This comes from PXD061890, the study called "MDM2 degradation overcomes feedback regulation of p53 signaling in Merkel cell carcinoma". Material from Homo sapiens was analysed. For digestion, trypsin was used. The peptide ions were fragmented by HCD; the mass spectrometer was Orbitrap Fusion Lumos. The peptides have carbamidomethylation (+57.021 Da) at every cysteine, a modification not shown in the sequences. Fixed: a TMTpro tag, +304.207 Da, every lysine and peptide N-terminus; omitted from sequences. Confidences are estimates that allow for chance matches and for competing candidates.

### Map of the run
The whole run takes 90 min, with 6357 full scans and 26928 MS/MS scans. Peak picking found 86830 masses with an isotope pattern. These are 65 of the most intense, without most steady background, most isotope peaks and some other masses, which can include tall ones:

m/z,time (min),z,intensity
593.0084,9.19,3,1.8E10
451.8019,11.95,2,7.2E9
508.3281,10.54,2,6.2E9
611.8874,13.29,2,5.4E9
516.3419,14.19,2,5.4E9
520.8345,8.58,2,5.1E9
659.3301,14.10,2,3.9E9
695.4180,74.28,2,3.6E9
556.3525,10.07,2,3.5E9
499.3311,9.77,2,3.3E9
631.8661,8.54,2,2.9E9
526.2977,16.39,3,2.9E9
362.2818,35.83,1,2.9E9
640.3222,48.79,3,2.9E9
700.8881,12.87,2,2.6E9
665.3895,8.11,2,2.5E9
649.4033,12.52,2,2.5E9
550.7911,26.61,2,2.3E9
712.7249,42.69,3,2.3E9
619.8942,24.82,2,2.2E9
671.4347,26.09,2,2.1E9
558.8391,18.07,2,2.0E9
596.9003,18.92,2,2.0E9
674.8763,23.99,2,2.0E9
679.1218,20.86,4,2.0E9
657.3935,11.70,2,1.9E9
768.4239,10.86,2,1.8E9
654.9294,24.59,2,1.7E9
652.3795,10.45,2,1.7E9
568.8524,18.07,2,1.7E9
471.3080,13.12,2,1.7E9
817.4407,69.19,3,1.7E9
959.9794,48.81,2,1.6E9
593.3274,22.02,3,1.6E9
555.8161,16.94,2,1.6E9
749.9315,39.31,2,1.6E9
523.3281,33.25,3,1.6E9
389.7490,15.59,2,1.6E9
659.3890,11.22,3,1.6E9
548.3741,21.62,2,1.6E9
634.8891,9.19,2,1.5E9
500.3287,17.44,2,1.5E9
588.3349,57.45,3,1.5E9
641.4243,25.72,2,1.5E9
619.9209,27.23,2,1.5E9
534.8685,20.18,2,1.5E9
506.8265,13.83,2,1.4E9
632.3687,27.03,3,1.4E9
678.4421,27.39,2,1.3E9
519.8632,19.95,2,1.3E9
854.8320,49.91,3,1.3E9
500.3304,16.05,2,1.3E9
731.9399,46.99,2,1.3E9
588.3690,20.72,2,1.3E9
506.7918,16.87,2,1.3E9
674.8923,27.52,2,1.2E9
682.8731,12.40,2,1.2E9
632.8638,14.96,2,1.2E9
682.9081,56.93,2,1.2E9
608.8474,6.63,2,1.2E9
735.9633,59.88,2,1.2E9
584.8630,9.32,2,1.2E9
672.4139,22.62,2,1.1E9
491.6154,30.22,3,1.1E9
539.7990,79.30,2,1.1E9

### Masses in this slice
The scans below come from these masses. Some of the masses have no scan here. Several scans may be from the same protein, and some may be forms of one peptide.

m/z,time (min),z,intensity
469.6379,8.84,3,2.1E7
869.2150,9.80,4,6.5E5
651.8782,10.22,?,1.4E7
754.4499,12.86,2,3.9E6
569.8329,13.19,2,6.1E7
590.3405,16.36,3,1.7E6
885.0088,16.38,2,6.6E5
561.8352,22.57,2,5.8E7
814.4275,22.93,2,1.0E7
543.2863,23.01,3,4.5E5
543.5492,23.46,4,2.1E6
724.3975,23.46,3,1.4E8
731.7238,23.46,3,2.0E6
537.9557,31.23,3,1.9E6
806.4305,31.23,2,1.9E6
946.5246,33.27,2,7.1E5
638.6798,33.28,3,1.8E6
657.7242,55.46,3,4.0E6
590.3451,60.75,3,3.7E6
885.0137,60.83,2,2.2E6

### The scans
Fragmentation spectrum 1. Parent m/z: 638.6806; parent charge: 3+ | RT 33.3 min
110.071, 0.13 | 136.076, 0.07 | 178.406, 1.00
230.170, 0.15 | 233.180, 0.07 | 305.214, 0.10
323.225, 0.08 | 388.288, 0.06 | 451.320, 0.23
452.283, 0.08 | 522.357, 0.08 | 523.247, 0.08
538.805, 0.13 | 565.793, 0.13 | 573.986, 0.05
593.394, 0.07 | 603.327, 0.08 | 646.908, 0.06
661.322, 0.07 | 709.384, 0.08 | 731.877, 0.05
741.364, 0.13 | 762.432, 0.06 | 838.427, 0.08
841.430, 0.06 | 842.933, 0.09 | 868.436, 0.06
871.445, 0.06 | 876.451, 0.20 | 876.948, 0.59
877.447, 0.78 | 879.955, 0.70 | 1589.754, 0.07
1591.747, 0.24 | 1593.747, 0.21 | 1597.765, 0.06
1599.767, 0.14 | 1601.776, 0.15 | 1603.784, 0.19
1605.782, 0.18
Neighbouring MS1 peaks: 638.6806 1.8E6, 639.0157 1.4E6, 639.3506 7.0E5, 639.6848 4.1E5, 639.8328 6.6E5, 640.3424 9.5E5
Match: unassigned

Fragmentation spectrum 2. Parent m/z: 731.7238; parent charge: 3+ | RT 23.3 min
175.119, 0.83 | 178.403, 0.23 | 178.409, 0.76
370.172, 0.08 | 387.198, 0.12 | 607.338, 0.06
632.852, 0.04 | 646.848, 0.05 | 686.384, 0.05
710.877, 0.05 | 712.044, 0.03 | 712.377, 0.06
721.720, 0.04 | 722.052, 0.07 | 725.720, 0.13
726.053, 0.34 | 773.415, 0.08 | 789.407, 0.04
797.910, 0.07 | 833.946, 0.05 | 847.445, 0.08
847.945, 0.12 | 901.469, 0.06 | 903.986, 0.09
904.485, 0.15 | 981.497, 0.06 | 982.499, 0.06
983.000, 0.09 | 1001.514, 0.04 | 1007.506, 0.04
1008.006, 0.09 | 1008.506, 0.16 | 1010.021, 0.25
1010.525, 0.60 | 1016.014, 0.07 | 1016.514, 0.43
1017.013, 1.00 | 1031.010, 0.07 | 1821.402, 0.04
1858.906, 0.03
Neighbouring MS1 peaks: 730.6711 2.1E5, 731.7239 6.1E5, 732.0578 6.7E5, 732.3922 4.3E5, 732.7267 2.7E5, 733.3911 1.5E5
Match: unknown

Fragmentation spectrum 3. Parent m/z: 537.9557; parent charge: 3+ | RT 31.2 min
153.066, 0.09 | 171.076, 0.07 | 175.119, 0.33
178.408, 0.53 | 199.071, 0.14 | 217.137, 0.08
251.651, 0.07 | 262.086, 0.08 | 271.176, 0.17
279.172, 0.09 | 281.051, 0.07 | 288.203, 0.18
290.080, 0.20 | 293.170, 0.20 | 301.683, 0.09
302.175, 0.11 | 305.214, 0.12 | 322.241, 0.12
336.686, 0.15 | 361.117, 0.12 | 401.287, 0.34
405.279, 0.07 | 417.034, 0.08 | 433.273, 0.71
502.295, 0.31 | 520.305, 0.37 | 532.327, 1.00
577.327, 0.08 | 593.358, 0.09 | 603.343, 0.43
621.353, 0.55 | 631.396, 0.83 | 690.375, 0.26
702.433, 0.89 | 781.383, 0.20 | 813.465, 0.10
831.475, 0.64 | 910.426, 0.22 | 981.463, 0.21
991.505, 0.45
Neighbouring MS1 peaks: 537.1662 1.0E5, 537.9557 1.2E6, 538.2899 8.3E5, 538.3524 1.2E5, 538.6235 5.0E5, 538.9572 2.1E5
Match: QSTCEAVMILR (confident, 99%)
Ion assignments: 175.119 is y1+ | 262.086 is int. TC | 271.176 is y2-NH3+ | 288.203 is y2+ | 290.080 is int. CE | 305.214 is intact tag | 361.117 is int. CEA | 401.287 is y3+ | 405.279 is a1+ | 433.273 is b1+ | 502.295 is b2-H2O+ | 520.305 is b2+ | 532.327 is y4+ | 593.358 is a3+ | 603.343 is b3-H2O+ | 621.353 is b3+ | 631.396 is y5+ | 702.433 is y6+ | 781.383 is b4+ | 813.465 is y7-H2O+ | 831.475 is y7+ | 910.426 is b5+ | 981.463 is b6+ | 991.505 is y8+

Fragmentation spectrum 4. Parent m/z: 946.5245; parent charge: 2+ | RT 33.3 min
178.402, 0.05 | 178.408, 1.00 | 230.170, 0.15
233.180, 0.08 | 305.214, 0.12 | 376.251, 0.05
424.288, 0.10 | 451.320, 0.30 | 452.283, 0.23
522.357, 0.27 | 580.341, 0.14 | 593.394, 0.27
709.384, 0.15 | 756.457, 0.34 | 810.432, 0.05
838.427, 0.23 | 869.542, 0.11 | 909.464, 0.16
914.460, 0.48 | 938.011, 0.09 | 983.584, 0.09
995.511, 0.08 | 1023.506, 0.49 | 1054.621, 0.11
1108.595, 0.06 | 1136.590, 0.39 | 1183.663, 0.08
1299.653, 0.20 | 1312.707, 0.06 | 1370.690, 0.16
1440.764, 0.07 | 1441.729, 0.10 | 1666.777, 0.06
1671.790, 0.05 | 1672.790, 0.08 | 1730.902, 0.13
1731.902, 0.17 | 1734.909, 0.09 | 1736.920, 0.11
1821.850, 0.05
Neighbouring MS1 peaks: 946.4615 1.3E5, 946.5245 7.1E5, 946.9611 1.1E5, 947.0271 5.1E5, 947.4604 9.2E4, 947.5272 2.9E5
Match: FQEEANIYAAK (tentative, 50%); alternatively FQEEANLYAAK (tentative, 50%)
Mass alone cannot separate the I and L versions.
Ion assignments for the first candidate: 305.214 is intact tag | 424.288 is a1+ | 451.320 is y1+ | 452.283 is b1+ | 522.357 is y2+ | 580.341 is b2+ | 593.394 is y3+ | 709.384 is b3+ | 756.457 is y4+ | 810.432 is a4+ | 838.427 is b4+ | 869.542 is y5+ | 909.464 is b5+ | 938.011 is p-NH3++ | 983.584 is y6+ | 995.511 is a6+ | 1023.506 is b6+ | 1054.621 is y7+ | 1108.595 is a7+ | 1136.590 is b7+ | 1183.663 is y8+ | 1299.653 is b8+ | 1312.707 is y9+ | 1370.690 is b9+ | 1440.764 is y10+ | 1441.729 is b10+

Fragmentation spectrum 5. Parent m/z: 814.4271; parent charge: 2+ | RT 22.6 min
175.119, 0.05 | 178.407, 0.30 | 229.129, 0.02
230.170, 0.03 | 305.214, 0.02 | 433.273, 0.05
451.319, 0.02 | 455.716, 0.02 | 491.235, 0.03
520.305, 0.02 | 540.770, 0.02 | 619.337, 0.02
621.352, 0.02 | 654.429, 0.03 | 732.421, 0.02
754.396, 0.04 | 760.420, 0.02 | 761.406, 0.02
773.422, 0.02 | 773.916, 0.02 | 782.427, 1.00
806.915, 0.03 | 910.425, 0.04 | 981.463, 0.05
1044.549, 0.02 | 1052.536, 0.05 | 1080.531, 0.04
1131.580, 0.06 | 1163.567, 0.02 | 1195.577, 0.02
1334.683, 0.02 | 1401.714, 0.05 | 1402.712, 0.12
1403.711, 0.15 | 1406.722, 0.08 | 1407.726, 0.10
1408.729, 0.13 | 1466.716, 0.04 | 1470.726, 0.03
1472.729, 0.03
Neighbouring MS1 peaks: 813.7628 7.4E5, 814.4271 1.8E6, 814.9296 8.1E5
Relative to scan 3, this peptide measures about 15.99 Da heavier. Shared peaks include that scan's b1+, b2+, b3+, b5+, b6+ and y1+.
Match: QSTCEAVM[Oxidation]ILR (fairly confident, 90%)
Ion assignments: 175.119 is y1+ | 305.214 is intact tag | 433.273 is b1+ | 520.305 is b2+ | 621.352 is b3+ | 654.429 is y6-CH4SO+ | 782.427 is p-CH4SO++ | 910.425 is b5+ | 981.463 is b6+ | 1044.549 is y9-CH4SO+ | 1052.536 is a7+ | 1080.531 is b7+ | 1131.580 is y10-CH4SO+ | 1163.567 is b8-CH4SO+ | 1195.577 is y10+

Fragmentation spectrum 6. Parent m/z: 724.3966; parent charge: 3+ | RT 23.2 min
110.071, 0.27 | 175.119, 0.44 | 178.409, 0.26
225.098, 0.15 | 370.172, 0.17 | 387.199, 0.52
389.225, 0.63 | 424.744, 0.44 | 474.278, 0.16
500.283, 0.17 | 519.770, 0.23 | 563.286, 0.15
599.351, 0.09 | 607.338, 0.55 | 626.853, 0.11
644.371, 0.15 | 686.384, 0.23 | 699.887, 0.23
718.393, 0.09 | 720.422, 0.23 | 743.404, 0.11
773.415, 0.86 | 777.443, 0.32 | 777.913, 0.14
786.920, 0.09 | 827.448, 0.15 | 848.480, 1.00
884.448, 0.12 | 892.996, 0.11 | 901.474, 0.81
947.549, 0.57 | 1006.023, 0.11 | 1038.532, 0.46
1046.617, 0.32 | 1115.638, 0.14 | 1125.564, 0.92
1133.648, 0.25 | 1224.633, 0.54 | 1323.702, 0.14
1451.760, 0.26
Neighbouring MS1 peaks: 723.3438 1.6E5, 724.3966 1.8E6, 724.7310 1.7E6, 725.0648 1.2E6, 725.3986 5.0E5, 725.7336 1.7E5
Match: SSQIGAVVSHQSSVIPDR (confident, 99%)
Ion assignments: 110.071 is Imm-H | 175.119 is y1+ | 225.098 is int. SH | 370.172 is y3-NH3+ | 387.199 is y3+ | 500.283 is y4+ | 519.770 is y9++ | 563.286 is y10++ | 599.351 is y5+ | 607.338 is b3+ | 626.853 is b10-H2O++ | 686.384 is y6+ | 699.887 is b11++ | 718.393 is p-H2O+++ | 720.422 is b4+ | 743.404 is b12++ | 773.415 is y7+ | 777.443 is b5+ | 777.913 is b13-H2O++ | 786.920 is b13++ | 827.448 is b14-H2O++ | 848.480 is b6+ | 884.448 is y8-NH3+ | 892.996 is b15++ | 901.474 is y8+ | 947.549 is b7+ | 1038.532 is y9+ | 1046.617 is b8+ | 1115.638 is b9-H2O+ | 1125.564 is y10+ | 1133.648 is b9+ | 1224.633 is y11+ | 1323.702 is y12+ | 1451.760 is y14+

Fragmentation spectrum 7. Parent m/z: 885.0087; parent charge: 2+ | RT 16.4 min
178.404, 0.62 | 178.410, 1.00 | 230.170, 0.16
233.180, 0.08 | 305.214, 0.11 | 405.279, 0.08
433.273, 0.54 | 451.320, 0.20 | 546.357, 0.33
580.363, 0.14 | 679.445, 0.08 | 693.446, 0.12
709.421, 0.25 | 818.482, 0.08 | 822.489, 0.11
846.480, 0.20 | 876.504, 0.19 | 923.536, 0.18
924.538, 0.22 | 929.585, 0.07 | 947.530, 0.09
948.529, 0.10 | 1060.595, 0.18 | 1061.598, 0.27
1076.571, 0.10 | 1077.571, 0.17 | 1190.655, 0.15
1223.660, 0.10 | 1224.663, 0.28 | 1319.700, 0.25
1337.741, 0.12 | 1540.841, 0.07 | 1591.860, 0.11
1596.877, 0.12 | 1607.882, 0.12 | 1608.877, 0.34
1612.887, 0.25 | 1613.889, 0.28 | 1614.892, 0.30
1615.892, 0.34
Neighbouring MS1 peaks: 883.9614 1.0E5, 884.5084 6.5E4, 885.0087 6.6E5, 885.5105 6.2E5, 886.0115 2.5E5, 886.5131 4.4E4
Match: QIYHTELEK (confident, 99%)
Ion assignments: 305.214 is intact tag | 405.279 is a1+ | 433.273 is b1+ | 451.320 is y1+ | 546.357 is b2+ | 580.363 is y2+ | 693.446 is y3+ | 709.421 is b3+ | 818.482 is a4+ | 822.489 is y4+ | 846.480 is b4+ | 923.536 is y5+ | 947.530 is b5+ | 948.529 is b5+ 13C | 1060.595 is y6+ | 1076.571 is b6+ | 1223.660 is y7+

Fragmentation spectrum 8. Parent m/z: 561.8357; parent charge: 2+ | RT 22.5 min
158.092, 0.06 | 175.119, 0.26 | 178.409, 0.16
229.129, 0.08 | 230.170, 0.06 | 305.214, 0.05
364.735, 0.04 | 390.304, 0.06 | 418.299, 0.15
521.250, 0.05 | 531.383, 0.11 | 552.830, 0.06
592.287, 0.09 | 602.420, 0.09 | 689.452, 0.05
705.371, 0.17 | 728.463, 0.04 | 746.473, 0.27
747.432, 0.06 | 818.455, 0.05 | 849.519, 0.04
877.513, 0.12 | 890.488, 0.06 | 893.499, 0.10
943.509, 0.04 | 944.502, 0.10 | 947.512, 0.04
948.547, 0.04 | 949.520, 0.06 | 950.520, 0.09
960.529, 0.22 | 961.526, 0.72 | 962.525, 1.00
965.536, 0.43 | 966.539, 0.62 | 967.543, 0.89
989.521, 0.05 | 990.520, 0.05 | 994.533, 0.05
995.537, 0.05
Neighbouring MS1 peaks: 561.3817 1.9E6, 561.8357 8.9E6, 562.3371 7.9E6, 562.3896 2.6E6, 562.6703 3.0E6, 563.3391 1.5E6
Match: LLGASMAR (fairly confident, 90%); alternatively LLAGSMAR (doubtful, 5%)
The order of two neighbouring residues is in doubt.
Ion assignments for the first candidate: 158.092 is y1-NH3+ | 175.119 is y1+ | 229.129 is y2-NH3+ | 305.214 is intact tag | 390.304 is a1+ | 418.299 is b1+ | 531.383 is b2+ | 552.830 is p-H2O++ | 592.287 is y6+ | 705.371 is y7+ | 728.463 is b5-H2O+ | 746.473 is b5+ | 849.519 is a6+ | 877.513 is b6+ | 948.547 is b7+

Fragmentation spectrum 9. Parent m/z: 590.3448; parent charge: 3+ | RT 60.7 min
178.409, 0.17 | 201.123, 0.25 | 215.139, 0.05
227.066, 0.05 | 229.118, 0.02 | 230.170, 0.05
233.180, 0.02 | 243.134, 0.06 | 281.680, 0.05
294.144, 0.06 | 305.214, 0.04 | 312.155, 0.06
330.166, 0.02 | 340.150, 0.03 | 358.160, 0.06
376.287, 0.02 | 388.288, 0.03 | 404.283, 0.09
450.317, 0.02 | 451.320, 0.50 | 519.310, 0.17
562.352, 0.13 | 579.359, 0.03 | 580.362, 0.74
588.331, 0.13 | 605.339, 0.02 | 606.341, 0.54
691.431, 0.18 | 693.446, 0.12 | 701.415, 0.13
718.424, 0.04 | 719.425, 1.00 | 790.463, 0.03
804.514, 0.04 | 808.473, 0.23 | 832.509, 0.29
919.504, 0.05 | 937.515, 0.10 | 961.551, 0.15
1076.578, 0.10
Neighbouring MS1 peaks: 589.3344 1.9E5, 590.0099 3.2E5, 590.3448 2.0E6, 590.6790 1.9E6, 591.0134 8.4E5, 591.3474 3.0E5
Match: VDSLLEN[Deamidated]LEK (confident, 99%)
Ion assignments: 201.123 is int. SL | 215.139 is int. LE-CO | 229.118 is int. N[Deamidated]L | 243.134 is int. LE | 281.680 is y2-H2O++ | 305.214 is intact tag | 340.150 is int. LEN[Deamidated]-H2O | 358.160 is int. LEN[Deamidated] | 376.287 is a1+ | 404.283 is b1+ | 451.320 is y1+ | 519.310 is b2+ | 562.352 is y2-H2O+ | 580.362 is y2+ | 588.331 is b3-H2O+ | 606.341 is b3+ | 691.431 is a4+ | 693.446 is y3+ | 701.415 is b4-H2O+ | 719.425 is b4+ | 790.463 is y4-H2O+ | 804.514 is a5+ | 808.473 is y4+ | 832.509 is b5+ | 919.504 is y5-H2O+ | 937.515 is y5+ | 961.551 is b6+ | 1076.578 is b7+

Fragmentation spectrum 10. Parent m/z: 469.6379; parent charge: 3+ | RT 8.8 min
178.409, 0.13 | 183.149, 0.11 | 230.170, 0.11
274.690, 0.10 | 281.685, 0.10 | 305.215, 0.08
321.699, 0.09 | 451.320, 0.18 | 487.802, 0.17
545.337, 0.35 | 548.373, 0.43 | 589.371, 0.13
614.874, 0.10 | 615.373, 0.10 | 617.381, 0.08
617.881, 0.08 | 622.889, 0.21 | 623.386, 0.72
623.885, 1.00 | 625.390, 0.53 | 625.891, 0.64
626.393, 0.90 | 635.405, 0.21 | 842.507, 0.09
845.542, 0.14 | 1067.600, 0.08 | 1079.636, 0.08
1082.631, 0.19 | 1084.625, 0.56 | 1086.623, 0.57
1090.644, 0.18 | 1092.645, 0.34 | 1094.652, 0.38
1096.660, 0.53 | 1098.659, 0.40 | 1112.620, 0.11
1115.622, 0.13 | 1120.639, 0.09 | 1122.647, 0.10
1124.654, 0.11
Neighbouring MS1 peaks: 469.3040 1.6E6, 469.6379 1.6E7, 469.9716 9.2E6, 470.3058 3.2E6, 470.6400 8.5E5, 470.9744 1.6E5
Match: TRPISPK (confident, 99%)
Ion assignments: 274.690 is y2++ | 281.685 is b2++ | 305.215 is intact tag | 321.699 is b3-NH3++ | 451.320 is y1+ | 545.337 is b2-NH3+ | 548.373 is y2+ | 635.405 is y3+ | 842.507 is b5-NH3+ | 845.542 is y5+

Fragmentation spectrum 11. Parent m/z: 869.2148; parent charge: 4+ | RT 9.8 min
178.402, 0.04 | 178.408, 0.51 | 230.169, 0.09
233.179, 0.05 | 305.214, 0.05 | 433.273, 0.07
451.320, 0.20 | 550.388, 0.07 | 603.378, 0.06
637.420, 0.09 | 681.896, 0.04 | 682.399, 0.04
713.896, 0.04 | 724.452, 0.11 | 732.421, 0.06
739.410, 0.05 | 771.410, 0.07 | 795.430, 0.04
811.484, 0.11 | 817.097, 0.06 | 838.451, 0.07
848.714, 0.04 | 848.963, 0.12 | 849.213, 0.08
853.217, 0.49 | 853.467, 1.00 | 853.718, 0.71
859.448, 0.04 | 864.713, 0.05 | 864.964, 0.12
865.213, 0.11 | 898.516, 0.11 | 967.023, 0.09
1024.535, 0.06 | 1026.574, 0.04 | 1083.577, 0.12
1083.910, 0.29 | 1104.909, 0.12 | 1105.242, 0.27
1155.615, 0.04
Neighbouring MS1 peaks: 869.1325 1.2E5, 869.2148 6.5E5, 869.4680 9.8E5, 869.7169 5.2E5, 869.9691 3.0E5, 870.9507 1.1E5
Match: QAVEM[Oxidation]KN[Deamidated]DKSEEEQSSSSVK (confident, 99%)
Ion assignments: 305.214 is intact tag | 433.273 is b1+ | 451.320 is y1+ | 550.388 is y2+ | 603.378 is b3+ | 637.420 is y3+ | 713.896 is b7++ | 724.452 is y4+ | 732.421 is b4+ | 771.410 is b8++ | 811.484 is y5+ | 853.217 is p-CH4SO++++ | 853.467 is p-CH4SO++++ 13C | 853.718 is p-CH4SO++++ 13C2 | 859.448 is b14+++ | 864.713 is p-H2O++++ | 864.964 is p-NH3++++ | 865.213 is p-NH3++++ 13C | 898.516 is y6+ | 967.023 is y12++ | 1024.535 is y13++ | 1026.574 is y7+ | 1155.615 is y8+

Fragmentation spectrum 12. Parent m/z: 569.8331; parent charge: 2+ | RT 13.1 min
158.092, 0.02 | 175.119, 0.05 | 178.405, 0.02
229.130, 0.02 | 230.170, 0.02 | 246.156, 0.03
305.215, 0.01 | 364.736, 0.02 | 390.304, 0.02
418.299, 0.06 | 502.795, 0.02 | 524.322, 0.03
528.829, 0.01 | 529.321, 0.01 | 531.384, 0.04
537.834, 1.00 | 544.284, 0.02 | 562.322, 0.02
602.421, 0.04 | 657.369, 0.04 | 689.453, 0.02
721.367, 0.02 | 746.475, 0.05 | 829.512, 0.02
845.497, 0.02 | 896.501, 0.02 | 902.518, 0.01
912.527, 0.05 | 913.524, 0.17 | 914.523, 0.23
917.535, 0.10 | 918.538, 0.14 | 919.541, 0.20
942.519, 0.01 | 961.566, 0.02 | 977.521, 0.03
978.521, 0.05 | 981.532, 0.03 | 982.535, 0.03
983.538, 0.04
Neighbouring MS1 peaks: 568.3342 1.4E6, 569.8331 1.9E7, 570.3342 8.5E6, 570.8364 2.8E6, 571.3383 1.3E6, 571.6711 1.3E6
Against scan 8, the neutral mass is about 15.99 Da heavier. Recurring here: that scan's b1+, b2+, b5+ and y1+. Shifted by that mass: that scan's y7+ to 721.367.
Match: LLGASM[Oxidation]AR (fairly confident, 90%)
Ion assignments: 158.092 is y1-NH3+ | 175.119 is y1+ | 229.130 is y2-NH3+ | 246.156 is y2+ | 305.215 is intact tag | 390.304 is a1+ | 418.299 is b1+ | 531.384 is b2+ | 537.834 is p-CH4SO++ | 544.284 is y6-CH4SO+ | 657.369 is y7-CH4SO+ | 721.367 is y7+ | 746.475 is b5+ | 829.512 is b6-CH4SO+

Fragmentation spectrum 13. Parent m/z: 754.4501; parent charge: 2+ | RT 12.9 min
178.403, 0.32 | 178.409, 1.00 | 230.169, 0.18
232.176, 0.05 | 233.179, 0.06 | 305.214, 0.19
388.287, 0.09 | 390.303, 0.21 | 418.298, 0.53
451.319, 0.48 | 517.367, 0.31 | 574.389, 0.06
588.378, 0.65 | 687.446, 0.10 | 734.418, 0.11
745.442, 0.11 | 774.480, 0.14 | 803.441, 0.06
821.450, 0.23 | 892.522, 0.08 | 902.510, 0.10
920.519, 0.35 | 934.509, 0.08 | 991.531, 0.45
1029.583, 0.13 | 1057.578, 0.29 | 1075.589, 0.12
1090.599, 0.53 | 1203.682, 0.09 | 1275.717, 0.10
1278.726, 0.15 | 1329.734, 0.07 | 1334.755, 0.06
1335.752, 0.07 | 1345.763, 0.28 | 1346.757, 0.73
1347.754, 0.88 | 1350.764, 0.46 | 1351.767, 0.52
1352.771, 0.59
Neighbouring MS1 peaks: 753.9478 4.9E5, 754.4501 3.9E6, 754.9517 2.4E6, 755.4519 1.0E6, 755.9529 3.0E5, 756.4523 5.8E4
Match: IVGCSVHK (confident, 99%)
Ion assignments: 305.214 is intact tag | 390.303 is a1+ | 418.298 is b1+ | 451.319 is y1+ | 517.367 is b2+ | 574.389 is b3+ | 588.378 is y2+ | 687.446 is y3+ | 734.418 is b4+ | 745.442 is p-H2O++ | 774.480 is y4+ | 803.441 is b5-H2O+ | 821.450 is b5+ | 892.522 is a6+ | 902.510 is b6-H2O+ | 920.519 is b6+ | 934.509 is y5+ | 991.531 is y6+ | 1029.583 is a7+ | 1057.578 is b7+ | 1090.599 is y7+

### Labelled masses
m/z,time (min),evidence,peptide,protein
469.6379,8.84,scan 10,TRPISPK,PBX1 (or a close relative)
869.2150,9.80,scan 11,QAVEM[Oxidation]KN[Deamidated]DKSEEEQSSSSVK,HNRNPC
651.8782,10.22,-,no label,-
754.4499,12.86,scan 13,IVGCSVHK,HNRNPC (or a close relative)
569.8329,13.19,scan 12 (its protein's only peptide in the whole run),LLGASM[Oxidation]AR,GALNTL6 (rests on one peptide)
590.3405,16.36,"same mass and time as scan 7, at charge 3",QIYHTELEK,PBX1 (or a close relative)
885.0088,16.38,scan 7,QIYHTELEK,PBX1 (or a close relative)
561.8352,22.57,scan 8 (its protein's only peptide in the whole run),LLGASMAR,GALNTL6 (rests on one peptide)
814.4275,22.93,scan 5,QSTCEAVM[Oxidation]ILR,PBX1 (or a close relative)
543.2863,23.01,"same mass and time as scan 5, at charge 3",QSTCEAVM[Oxidation]ILR,PBX1 (or a close relative)
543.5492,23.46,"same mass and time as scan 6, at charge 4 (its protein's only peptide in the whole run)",SSQIGAVVSHQSSVIPDR,PNPO (rests on one peptide)
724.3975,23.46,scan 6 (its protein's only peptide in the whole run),SSQIGAVVSHQSSVIPDR,PNPO (rests on one peptide)
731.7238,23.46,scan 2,no label,-
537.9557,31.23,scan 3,QSTCEAVMILR,PBX1 (or a close relative)
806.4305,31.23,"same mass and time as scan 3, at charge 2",QSTCEAVMILR,PBX1 (or a close relative)
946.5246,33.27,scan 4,FQEEANIYAAK (I or L uncertain),PBX1 (or a close relative)
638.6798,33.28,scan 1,no label,-
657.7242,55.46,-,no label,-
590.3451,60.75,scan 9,VDSLLEN[Deamidated]LEK,HNRNPC (or a close relative)
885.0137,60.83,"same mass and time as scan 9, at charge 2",VDSLLEN[Deamidated]LEK,HNRNPC (or a close relative)

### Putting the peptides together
- Scans 3, 4, 5, 7 and 10: 4 peptides of Pre-B-cell leukemia transcription factor 1 (PBX1, P40424). These scans cover residues 159-167, 189-195, 217-227 and 298-308 of its 430 residues. Each could also come from a close relative.
- Scans 9, 11 and 13: 3 peptides of Heterogeneous nuclear ribonucleoproteins C1/C2 (HNRNPC, P07910). These scans cover residues 43-50, 207-216 and 224-243 of its 306 residues. 2 of the peptides could also come from a close relative.